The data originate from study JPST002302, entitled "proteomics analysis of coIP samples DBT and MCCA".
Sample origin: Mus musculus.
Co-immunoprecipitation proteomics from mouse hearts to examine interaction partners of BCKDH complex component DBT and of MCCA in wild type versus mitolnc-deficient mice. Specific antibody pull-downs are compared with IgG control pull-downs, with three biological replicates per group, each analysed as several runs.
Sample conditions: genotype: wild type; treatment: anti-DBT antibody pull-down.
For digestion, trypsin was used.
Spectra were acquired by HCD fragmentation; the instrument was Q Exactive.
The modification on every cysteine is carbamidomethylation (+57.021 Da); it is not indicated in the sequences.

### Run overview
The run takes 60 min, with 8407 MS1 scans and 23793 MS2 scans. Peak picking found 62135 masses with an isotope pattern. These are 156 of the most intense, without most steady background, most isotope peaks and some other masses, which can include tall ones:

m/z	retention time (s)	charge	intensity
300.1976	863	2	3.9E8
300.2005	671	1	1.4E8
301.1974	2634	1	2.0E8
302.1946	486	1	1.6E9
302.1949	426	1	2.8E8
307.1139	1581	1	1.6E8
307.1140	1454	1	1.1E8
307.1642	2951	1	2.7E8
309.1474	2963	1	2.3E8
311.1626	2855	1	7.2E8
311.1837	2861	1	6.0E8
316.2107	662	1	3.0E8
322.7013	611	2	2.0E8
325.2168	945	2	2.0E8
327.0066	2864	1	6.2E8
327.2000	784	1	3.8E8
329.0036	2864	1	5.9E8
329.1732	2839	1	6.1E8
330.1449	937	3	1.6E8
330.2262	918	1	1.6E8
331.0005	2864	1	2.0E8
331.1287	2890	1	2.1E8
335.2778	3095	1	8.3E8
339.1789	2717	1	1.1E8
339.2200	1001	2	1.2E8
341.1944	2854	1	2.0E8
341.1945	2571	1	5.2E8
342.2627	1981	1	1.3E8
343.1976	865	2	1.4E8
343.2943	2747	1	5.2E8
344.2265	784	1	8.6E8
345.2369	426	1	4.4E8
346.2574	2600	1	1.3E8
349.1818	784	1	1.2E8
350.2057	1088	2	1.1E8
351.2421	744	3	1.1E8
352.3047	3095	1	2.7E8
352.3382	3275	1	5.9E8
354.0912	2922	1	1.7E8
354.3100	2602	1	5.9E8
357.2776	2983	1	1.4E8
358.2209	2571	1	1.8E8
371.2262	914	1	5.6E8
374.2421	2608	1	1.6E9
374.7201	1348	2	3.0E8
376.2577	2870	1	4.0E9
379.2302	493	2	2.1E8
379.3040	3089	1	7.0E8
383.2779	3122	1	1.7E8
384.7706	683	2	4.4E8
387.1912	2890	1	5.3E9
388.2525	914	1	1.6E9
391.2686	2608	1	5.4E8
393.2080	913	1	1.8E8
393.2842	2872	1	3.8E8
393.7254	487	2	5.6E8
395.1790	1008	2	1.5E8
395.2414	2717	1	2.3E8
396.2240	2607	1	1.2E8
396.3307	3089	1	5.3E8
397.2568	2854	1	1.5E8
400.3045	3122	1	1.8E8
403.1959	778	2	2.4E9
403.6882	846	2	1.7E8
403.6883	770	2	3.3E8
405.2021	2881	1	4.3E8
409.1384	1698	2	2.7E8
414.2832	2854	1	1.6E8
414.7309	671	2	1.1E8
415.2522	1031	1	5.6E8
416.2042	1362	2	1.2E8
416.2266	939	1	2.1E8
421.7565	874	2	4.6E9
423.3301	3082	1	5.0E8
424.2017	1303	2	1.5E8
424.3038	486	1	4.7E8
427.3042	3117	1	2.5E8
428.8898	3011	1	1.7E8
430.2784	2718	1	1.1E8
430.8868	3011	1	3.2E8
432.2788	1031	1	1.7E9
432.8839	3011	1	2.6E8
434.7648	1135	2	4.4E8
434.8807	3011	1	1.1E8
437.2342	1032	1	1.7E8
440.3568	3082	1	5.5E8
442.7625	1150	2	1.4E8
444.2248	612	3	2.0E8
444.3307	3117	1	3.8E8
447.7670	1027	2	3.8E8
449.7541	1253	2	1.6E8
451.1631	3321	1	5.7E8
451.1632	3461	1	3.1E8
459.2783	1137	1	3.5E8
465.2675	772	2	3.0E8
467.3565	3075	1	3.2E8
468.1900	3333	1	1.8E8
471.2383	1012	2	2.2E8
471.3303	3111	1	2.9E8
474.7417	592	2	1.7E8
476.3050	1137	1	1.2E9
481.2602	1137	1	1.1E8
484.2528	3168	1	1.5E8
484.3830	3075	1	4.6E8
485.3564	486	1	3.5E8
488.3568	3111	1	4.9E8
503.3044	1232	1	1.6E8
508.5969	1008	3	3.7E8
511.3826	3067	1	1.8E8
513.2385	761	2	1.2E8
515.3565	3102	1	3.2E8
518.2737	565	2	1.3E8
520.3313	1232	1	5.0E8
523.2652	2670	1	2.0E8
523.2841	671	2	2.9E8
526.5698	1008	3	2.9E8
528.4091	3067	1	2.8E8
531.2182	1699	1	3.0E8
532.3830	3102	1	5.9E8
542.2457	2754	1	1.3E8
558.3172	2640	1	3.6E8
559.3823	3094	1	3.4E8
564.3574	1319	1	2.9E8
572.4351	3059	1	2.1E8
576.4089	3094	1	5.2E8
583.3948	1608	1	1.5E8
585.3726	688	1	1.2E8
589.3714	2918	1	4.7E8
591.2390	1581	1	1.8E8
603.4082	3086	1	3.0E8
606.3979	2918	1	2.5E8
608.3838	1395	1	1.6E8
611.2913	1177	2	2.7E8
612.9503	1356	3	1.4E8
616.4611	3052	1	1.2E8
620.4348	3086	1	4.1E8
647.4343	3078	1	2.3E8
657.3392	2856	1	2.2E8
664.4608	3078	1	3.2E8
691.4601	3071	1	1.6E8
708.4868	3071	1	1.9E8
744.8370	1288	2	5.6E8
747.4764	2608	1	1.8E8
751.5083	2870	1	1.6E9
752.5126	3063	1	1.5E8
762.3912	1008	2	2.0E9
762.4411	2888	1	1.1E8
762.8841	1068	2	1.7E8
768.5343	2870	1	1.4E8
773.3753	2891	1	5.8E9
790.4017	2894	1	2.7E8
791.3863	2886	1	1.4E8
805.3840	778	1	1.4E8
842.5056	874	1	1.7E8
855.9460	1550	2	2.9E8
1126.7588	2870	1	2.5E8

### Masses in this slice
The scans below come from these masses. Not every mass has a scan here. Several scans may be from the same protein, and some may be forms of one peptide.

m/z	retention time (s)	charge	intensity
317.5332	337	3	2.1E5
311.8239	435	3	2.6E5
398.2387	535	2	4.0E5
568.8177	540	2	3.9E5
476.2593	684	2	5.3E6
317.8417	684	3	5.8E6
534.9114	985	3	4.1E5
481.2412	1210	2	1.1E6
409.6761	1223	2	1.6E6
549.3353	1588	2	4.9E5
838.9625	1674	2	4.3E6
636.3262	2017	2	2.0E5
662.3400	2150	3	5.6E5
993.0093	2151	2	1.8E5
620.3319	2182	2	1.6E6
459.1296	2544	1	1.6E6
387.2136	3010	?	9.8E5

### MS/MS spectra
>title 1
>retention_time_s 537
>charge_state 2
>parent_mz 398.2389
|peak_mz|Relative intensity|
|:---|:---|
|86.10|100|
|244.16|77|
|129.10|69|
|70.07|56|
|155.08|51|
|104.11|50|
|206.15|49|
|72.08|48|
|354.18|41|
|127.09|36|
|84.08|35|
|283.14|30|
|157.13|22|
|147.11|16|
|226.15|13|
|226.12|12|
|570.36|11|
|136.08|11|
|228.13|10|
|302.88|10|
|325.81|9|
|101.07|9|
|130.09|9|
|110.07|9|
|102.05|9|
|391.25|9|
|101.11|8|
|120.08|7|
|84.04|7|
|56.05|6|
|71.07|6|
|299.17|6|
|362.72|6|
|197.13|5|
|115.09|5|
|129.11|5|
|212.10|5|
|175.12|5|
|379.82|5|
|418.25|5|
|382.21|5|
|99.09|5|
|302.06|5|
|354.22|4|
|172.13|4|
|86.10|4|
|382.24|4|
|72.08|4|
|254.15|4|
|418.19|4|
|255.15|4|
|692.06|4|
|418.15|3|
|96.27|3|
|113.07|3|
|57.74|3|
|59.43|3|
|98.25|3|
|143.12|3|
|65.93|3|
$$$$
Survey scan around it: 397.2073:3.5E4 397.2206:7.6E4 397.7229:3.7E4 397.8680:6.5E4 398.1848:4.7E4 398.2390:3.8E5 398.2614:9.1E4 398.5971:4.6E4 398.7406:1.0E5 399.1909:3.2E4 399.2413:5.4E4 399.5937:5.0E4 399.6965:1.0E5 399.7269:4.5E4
Interpreted peaks: y1 at 147.11, y2 at 244.16, y6 at 570.36, b2 at 155.08, b3 at 226.12, b4 at 283.14, b5 at 354.18, y1-H2O at 129.10, y1-NH3 at 130.09, y2-H2O at 226.15, a2 at 127.09, a4 at 255.15, internal VP at 197.13, internal GAV at 228.13, internal AGAV at 299.17, P immonium at 70.07, V immonium at 72.08, K-NH3 immonium at 84.08, K immonium at 101.11
Proposed peptide: (+26.02)-AGAGAVVPK (confidence 90%)
Source protein: NADH dehydrogenase [ubiquinone] iron-sulfur protein 7, mitochondrial (Ndufs7, Q9DC70)

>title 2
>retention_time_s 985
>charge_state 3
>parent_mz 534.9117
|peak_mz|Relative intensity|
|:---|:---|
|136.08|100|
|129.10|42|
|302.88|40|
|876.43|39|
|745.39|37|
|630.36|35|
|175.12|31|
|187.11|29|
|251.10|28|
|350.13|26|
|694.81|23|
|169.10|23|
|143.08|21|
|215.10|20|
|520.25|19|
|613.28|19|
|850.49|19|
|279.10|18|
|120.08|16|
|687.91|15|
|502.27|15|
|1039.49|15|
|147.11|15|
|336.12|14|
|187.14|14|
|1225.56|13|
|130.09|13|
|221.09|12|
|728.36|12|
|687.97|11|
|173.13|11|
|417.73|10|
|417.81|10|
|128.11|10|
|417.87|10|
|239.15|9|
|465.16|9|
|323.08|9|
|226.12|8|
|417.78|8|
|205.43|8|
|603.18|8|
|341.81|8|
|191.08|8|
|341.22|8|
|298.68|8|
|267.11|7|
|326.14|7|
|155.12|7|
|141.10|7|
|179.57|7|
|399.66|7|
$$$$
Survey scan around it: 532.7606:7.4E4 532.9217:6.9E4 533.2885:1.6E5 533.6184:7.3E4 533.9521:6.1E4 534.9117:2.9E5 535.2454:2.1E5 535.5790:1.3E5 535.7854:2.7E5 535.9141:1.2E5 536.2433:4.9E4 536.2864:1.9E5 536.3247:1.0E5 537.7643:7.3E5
Interpreted peaks: y1 at 175.12, y4 at 502.27, y5 at 630.36, y6 at 745.39, y7 at 876.43, y8 at 1039.49, y8^2+ at 520.25, y10 at 1225.56, y10^2+ at 613.28, y11^2+ at 694.81, b2 at 215.10, y6-NH3 at 728.36, a2 at 187.11, internal YG at 221.09, internal DY-CO at 251.10, internal DY at 279.10, internal DYG at 336.12, internal YGE at 350.13, internal DYGE at 465.16, Y immonium at 136.08
Proposed peptide: VDYGEYMDKNNVR (confidence 99%)
Source protein: Single-stranded DNA-binding protein, mitochondrial (Ssbp1, Q9CYR0)

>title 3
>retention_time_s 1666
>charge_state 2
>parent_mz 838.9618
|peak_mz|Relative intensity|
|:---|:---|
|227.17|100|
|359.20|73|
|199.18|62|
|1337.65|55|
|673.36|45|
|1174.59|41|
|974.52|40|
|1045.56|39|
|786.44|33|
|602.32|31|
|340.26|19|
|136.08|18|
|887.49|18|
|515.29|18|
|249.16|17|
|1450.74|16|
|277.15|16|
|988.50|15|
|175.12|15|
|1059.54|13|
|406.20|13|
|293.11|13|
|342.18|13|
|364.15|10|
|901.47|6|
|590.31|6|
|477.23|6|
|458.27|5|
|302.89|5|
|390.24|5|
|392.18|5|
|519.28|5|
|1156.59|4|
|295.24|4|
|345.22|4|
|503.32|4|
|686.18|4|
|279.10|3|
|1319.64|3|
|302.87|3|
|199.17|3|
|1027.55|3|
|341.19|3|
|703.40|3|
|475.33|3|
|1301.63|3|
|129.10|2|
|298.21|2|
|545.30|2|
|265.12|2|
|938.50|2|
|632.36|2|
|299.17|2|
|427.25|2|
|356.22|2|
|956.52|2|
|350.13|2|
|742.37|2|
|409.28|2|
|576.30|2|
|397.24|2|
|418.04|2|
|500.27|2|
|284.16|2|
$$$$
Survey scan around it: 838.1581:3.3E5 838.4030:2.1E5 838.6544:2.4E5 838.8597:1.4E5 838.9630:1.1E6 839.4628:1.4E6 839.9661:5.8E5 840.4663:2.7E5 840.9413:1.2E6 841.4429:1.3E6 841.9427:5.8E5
Interpreted peaks: y1 at 175.12, y3 at 359.20, y4 at 458.27, y5 at 515.29, y12 at 1174.59, y13 at 1337.65, y14 at 1450.74, b2 at 227.17, b3 at 340.26, b4 at 503.32, y3-H2O at 341.19, y3-NH3 at 342.18, y12-H2O at 1156.59, y13-H2O at 1319.64, a2 at 199.18, a4 at 475.33, internal IY-CO at 249.16, internal IY at 277.15, internal VPS at 284.16, internal LIY at 390.24, Y immonium at 136.08
Proposed peptide: LLIYGATSLETGVPSR (confidence 40%)

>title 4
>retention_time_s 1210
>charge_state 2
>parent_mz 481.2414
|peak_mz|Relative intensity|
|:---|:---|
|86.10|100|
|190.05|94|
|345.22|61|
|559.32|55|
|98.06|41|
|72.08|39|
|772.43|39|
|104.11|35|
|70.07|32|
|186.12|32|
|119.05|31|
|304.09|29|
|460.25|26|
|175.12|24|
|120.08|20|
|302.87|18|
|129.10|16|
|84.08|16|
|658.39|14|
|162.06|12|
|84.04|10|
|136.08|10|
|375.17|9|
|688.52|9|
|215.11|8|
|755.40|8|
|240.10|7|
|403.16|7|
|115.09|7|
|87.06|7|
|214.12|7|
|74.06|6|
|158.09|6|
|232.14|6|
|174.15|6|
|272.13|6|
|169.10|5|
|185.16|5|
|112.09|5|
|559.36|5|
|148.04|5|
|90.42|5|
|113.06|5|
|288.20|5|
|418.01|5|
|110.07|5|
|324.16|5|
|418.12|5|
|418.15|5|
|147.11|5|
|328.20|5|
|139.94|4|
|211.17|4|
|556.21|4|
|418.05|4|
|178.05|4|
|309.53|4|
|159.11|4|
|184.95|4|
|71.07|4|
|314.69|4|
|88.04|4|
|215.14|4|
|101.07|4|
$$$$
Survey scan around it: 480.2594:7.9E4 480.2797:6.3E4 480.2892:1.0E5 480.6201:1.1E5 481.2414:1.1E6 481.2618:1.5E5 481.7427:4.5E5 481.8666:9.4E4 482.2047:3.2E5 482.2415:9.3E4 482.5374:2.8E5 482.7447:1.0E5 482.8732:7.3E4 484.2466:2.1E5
Interpreted peaks: y1 at 175.12, y2 at 232.14, y3 at 345.22, y4 at 460.25, y5 at 559.32, y6 at 658.39, y7 at 772.43, b1 at 190.05, b2 at 304.09, b3 at 403.16, y1-NH3 at 158.09, y2-NH3 at 215.11, y3-NH3 at 328.20, y7-NH3 at 755.40, b2-CH4SO at 240.10, a1 at 162.06, a3 at 375.17, internal NV-CO at 186.12, internal NV at 214.12, V immonium at 72.08, L/I immonium at 86.10, N immonium at 87.06, D immonium at 88.04, R-NH3 immonium at 112.09
Proposed peptide: (+42.01)-M(+15.99)NVVDLGR (confidence 99%)
Source protein: Prostamide/prostaglandin F synthase (Prxl2b, Q9DB60)

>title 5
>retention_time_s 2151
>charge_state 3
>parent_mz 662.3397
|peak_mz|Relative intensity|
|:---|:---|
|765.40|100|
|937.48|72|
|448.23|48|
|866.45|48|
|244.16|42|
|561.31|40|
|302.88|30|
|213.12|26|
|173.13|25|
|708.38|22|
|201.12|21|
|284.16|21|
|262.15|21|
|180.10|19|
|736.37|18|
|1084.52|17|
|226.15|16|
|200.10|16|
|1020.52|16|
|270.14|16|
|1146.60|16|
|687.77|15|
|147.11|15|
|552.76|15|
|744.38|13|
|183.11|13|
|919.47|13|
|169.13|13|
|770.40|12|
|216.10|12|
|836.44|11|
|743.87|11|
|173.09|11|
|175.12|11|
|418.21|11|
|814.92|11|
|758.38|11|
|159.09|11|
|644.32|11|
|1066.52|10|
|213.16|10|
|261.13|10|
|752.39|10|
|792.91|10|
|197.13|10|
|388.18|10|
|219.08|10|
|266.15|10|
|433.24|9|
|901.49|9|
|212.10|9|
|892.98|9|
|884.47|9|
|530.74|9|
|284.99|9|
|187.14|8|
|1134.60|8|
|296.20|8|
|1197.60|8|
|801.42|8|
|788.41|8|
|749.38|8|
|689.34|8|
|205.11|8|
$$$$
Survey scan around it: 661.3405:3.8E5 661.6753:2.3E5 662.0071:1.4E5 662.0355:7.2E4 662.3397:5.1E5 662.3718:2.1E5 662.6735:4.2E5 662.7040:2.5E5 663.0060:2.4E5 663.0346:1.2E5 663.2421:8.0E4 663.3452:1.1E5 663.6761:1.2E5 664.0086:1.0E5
Interpreted peaks: y1 at 175.12, y2 at 262.15, y3 at 448.23, y4 at 561.31, y5 at 708.38, y6 at 765.40, y7 at 866.45, y8 at 937.48, y9 at 1084.52, y10 at 1197.60, b2 at 201.12, b7 at 689.34, b8 at 788.41, b9 at 901.49, y8-H2O at 919.47, y9-CH4SO at 1020.52, y9-H2O at 1066.52, b2-H2O at 183.11, b3-H2O at 284.16, b8-H2O at 770.40, b9-NH3 at 884.47, a2 at 173.13, internal TA at 173.09, internal AQ at 200.10, internal VL at 213.16, internal QS at 216.10, internal M(+15.99)A at 219.08, internal LM(+15.99) at 261.13, internal STAQ at 388.18, W immonium at 159.09
Proposed peptide: LSTAQSTVLM(+15.99)ATGFIWSR (confidence 99%)
Source protein: Mitochondrial pyruvate carrier 2 (Mpc2, Q9D023)

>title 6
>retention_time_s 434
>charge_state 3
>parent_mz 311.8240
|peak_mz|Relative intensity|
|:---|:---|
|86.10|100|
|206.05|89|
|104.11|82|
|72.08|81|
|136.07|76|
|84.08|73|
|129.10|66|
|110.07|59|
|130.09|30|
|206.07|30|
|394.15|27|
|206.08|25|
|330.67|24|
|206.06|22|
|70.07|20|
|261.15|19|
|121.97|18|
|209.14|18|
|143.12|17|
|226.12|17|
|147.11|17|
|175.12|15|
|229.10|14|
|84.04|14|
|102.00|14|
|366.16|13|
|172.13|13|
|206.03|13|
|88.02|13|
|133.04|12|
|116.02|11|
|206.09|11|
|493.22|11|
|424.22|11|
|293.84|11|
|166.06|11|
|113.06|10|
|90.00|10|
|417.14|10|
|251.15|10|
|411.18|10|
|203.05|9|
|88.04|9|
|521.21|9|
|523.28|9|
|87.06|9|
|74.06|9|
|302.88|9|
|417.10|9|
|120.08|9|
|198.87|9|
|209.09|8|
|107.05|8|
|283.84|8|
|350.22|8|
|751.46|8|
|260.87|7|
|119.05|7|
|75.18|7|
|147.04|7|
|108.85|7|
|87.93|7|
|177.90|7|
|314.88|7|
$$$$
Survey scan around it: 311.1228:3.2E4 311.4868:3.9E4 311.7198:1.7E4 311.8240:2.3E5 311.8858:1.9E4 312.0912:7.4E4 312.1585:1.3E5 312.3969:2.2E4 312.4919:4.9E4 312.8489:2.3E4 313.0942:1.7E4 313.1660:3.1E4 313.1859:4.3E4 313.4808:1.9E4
Interpreted peaks: y1 at 147.11, y1^2+ at 74.06, y2 at 261.15, y3 at 424.22, y4 at 523.28, y5^2+ at 330.67, b3 at 411.18, y1-H2O at 129.10, y1-NH3 at 130.09, a1 at 133.04, internal IHV at 350.22, V immonium at 72.08, K-NH3 immonium at 84.08, L/I immonium at 86.10, N immonium at 87.06, H immonium at 110.07, Y immonium at 136.07
Proposed peptide: CIHVYNK (confidence 98%)
Source protein: Large ribosomal subunit protein uL14m (Mrpl14, Q9D1I6)

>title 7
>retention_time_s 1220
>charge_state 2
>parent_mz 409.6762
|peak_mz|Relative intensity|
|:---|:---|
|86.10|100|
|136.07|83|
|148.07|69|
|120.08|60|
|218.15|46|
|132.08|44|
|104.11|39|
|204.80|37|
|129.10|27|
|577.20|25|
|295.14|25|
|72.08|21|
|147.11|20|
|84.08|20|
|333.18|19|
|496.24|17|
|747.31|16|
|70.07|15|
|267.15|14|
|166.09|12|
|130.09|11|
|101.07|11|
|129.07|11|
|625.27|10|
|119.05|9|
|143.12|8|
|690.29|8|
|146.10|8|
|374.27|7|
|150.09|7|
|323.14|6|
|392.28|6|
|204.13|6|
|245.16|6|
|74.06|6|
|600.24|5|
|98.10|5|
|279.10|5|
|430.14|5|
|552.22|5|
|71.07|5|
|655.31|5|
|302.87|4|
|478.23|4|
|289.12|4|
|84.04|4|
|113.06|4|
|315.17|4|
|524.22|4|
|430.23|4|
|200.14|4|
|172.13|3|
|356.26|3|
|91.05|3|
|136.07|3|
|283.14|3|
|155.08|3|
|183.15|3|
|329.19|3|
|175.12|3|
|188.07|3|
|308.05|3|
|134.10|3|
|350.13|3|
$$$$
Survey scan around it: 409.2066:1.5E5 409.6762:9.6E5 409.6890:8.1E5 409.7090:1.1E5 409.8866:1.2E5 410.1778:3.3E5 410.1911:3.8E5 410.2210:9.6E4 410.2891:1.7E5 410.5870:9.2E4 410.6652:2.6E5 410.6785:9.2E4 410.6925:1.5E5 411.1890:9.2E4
Interpreted peaks: y1 at 147.11, y2 at 204.13, y6 at 690.29, y7 at 747.31, b2 at 129.07, y1-H2O at 129.10, y1-NH3 at 130.09, a2 at 101.07, P immonium at 70.07, K-NH3 immonium at 84.08
Proposed peptide: AGCDNPGK (confidence 90%)
Source protein: Frizzled-10 (Fzd10, Q8BKG4)

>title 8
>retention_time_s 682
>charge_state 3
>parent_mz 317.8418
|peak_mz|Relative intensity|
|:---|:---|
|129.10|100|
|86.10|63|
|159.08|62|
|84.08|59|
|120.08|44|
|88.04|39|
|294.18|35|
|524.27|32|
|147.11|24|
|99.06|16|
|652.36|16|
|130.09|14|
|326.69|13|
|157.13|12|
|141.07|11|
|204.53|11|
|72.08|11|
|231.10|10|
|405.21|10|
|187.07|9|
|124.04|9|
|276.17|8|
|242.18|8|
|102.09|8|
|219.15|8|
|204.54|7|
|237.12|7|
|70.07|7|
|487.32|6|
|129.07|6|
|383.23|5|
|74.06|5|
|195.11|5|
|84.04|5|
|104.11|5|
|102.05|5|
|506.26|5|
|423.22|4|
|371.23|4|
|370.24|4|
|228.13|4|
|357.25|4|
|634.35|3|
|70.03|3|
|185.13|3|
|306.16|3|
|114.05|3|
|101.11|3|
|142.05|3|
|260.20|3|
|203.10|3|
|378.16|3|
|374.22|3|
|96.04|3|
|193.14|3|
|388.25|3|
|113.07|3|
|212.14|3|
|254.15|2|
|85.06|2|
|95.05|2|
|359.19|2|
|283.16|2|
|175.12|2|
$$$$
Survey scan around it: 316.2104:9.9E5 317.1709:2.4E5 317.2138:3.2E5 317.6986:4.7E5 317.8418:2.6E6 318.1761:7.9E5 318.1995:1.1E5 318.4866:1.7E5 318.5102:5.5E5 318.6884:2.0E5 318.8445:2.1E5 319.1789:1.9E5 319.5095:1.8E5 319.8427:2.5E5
Interpreted peaks: y1 at 147.11, y1^2+ at 74.06, y2 at 294.18, y3 at 423.22, y4 at 524.27, y5 at 652.36, y5^2+ at 326.69, y6^2+ at 383.23, b2 at 187.07, y1-H2O at 129.10, y1-NH3 at 130.09, y2-H2O at 276.17, y3-H2O at 405.21, y4-H2O at 506.26, y5-H2O at 634.35, y6-H2O^2+ at 374.22, a1 at 88.04, a2 at 159.08, internal AL-CO at 157.13, internal AL at 185.13, internal TE-CO at 203.10, internal TE at 231.10, internal LK at 242.18, internal KTE at 359.19, internal TEF at 378.16, E-H2O immonium at 84.04, K-NH3 immonium at 84.08, L/I immonium at 86.10, K immonium at 101.11, E immonium at 102.05, F immonium at 120.08
Proposed peptide: DALKTEFK (confidence 99%)
Source protein: ATP synthase F(1) complex subunit epsilon, mitochondrial (Atp5f1e, P56382)

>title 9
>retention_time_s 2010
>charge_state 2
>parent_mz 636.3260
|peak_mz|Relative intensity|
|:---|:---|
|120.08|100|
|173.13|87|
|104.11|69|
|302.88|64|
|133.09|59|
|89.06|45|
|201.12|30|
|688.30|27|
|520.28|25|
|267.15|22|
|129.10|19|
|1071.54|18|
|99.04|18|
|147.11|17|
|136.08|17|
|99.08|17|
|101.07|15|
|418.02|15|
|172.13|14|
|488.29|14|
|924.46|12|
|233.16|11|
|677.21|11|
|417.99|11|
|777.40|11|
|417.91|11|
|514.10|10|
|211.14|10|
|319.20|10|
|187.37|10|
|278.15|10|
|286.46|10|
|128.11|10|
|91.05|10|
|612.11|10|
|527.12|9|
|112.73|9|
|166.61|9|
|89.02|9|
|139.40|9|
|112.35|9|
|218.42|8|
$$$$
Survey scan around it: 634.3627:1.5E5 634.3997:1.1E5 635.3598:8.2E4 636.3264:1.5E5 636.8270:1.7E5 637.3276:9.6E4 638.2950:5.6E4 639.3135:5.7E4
Interpreted peaks: y1 at 147.11, y2 at 278.15, y4 at 488.29, y6 at 777.40, y7 at 924.46, y8 at 1071.54, b2 at 201.12, y1-H2O at 129.10, a2 at 173.13, F immonium at 120.08
Proposed peptide: TVFFW(+31.99)APIMK (confidence 80%); else TVFFWAPIM(+31.99)K (confidence 5%)
The peaks do not settle the modification site.
Source protein: Mitochondrial pyruvate carrier 2 (Mpc2, Q9D023)

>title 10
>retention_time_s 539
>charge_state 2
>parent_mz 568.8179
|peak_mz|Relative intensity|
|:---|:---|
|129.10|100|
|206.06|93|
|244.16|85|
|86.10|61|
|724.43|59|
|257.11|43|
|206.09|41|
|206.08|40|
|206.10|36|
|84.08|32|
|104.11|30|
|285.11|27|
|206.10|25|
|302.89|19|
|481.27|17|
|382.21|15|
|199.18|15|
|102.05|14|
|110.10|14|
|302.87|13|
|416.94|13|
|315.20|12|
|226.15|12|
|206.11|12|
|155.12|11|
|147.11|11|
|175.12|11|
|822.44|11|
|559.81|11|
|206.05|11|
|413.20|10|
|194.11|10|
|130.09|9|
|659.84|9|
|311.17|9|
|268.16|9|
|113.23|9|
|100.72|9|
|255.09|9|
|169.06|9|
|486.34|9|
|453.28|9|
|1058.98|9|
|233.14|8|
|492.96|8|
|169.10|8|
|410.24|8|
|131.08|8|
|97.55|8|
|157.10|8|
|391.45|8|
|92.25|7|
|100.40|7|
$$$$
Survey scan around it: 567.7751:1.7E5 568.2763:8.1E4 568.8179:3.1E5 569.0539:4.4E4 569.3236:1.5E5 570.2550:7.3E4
Interpreted peaks: y1 at 147.11, y2 at 244.16, y3 at 315.20, y8 at 724.43, b2 at 285.11, b3 at 413.20, b8 at 822.44, y1-H2O at 129.10, y1-NH3 at 130.09, y2-H2O at 226.15, a2 at 257.11, precursor-H2O^2+ at 559.81, internal PAV at 268.16, internal AAAP at 311.17, internal PAVAA at 410.24, internal PAVAAA at 481.27, K-NH3 immonium at 84.08, E immonium at 102.05
Proposed peptide: (+26.02)-EEKPAVAAAPK (confidence 80%)
Source protein: Alpha-crystallin B chain (Cryab, P23927), if the peptide is right

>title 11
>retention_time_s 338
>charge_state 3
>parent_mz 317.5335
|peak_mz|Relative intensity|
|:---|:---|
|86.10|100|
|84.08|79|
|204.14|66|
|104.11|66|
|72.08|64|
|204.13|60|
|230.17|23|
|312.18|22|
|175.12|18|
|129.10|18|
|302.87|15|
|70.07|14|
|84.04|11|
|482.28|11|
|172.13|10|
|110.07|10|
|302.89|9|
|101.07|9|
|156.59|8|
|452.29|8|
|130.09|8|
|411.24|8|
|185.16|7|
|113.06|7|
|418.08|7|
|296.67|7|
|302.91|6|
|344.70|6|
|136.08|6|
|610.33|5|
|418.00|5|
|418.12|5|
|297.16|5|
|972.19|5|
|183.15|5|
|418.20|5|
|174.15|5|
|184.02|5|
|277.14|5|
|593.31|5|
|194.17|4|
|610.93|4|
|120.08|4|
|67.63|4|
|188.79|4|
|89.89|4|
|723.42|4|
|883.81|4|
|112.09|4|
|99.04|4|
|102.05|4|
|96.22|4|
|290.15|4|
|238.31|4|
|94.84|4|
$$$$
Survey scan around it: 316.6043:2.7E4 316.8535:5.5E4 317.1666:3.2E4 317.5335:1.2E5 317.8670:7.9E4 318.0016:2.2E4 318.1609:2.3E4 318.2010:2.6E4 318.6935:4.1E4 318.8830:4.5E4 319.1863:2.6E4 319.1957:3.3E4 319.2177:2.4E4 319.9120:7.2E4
Interpreted peaks: y1 at 175.12, y2 at 312.18, y2^2+ at 156.59, y3 at 411.24, y4 at 482.28, y5 at 610.33, y6 at 723.42, y5-NH3 at 593.31, y5-NH3^2+ at 297.16, b4-NH3 at 452.29, V immonium at 72.08, Q-NH3 immonium at 84.04, K-NH3 immonium at 84.08, L/I immonium at 86.10, Q immonium at 101.07, H immonium at 110.07, R-NH3 immonium at 112.09
Proposed peptide: KVLQAVHR (confidence 99%)
Source protein: Reticulon-2 (Rtn2, O70622)

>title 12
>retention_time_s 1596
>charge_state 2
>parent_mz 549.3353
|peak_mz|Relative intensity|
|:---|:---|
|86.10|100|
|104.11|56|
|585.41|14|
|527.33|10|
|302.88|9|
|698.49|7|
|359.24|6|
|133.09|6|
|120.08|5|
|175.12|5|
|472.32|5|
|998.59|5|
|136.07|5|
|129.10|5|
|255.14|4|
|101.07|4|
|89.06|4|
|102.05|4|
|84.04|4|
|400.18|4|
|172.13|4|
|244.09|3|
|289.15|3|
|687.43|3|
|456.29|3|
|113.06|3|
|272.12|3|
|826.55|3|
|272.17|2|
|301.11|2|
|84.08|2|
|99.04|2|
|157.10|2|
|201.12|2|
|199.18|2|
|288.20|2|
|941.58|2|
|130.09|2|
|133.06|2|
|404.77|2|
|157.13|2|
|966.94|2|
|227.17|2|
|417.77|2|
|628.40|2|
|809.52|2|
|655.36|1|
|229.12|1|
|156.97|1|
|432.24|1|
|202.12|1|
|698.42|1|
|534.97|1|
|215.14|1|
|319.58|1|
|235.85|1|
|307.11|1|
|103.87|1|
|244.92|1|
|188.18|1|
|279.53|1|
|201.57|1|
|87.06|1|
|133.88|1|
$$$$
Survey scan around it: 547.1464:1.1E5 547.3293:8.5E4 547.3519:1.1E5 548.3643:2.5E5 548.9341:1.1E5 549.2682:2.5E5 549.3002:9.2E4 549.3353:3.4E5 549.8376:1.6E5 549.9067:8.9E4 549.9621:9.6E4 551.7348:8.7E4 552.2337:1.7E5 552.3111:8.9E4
Interpreted peaks: y1 at 175.12, y2 at 288.20, y3 at 359.24, y4 at 472.32, y5 at 585.41, y6 at 698.49, y7 at 826.55, y8 at 941.58, y9 at 998.59, b2 at 157.10, b3 at 272.12, b4 at 400.18, y7-NH3 at 809.52, a2 at 129.10, internal IL-CO at 199.18, internal IL at 227.17, internal DQ at 244.09, internal GDQ at 301.11, Q-NH3 immonium at 84.04, L/I immonium at 86.10, Q immonium at 101.07
Proposed peptide: VGDQILLAIR (confidence 99%)
Source protein: Large ribosomal subunit protein uL14m (Mrpl14, Q9D1I6)

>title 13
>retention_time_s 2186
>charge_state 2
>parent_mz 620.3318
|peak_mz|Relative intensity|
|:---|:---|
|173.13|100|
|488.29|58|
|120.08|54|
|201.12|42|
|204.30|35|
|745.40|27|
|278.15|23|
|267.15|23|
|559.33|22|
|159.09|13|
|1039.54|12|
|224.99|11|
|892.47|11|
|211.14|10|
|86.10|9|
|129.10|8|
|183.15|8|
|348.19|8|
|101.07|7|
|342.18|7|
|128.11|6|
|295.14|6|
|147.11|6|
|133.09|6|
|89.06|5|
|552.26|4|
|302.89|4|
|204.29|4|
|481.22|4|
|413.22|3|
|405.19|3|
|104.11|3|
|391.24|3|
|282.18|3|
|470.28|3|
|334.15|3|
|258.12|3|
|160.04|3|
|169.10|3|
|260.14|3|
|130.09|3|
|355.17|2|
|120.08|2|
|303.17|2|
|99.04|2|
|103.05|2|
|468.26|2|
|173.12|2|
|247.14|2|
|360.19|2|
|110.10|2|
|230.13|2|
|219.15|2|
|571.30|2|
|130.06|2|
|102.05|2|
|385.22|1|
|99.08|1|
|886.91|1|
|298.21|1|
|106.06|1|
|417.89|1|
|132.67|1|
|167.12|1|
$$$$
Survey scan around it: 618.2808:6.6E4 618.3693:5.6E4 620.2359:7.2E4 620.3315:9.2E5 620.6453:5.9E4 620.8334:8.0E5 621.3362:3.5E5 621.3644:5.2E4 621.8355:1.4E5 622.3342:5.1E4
Interpreted peaks: y1 at 147.11, y2 at 278.15, y3 at 391.24, y4 at 488.29, y5 at 559.33, y6 at 745.40, y7 at 892.47, y8 at 1039.54, b2 at 201.12, b3 at 348.19, y1-H2O at 129.10, y1-NH3 at 130.09, y2-H2O at 260.14, y4-H2O at 470.28, a2 at 173.13, internal AP at 169.10, internal PI-CO at 183.15, internal PI at 211.14, internal VF-CO at 219.15, internal WA-CO at 230.13, internal VF at 247.14, internal WA at 258.12, internal FF-CO at 267.15, internal API at 282.18, internal FF at 295.14, internal FW at 334.15, internal PIM at 342.18, internal WAP at 355.17, internal FWA at 405.19, internal APIM at 413.22, internal WAPI at 468.26, internal FFW at 481.22, internal FFWA at 552.26, L/I immonium at 86.10, F immonium at 120.08, W immonium at 159.09
Proposed peptide: TVFFWAPIMK (confidence 99%)
Source protein: Mitochondrial pyruvate carrier 2 (Mpc2, Q9D023)

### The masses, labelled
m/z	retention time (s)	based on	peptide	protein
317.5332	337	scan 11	KVLQAVHR	Rtn2
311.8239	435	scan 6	CIHVYNK	Mrpl14
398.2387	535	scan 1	(+26.02)-AGAGAVVPK	Ndufs7
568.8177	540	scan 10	(+26.02)-EEKPAVAAAPK (uncertain)	Cryab, if the peptide is right
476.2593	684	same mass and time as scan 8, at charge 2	DALKTEFK	Atp5f1e
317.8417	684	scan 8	DALKTEFK	Atp5f1e
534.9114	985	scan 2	VDYGEYMDKNNVR	Ssbp1
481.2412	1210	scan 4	(+42.01)-M(+15.99)NVVDLGR	Prxl2b
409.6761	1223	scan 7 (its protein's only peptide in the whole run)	AGCDNPGK	Fzd10 (rests on one peptide)
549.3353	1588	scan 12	VGDQILLAIR	Mrpl14
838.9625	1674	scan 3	LLIYGATSLETGVPSR (only a guess)	-
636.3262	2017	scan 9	TVFFW(+31.99)APIMK (site uncertain)	Mpc2
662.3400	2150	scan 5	LSTAQSTVLM(+15.99)ATGFIWSR	Mpc2
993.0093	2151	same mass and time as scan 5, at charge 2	LSTAQSTVLM(+15.99)ATGFIWSR	Mpc2
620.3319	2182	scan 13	TVFFWAPIMK	Mpc2
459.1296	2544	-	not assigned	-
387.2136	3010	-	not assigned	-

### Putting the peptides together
- Scans 5, 9 and 13: 2 peptides of Mitochondrial pyruvate carrier 2 (Mpc2, Q9D023). These scans cover residues 40-49 and 67-84 of its 127 residues.
- Scans 6 and 12: 2 peptides of Large ribosomal subunit protein uL14m (Mrpl14, Q9D1I6). These scans cover residues 57-63 and 69-78 of its 145 residues.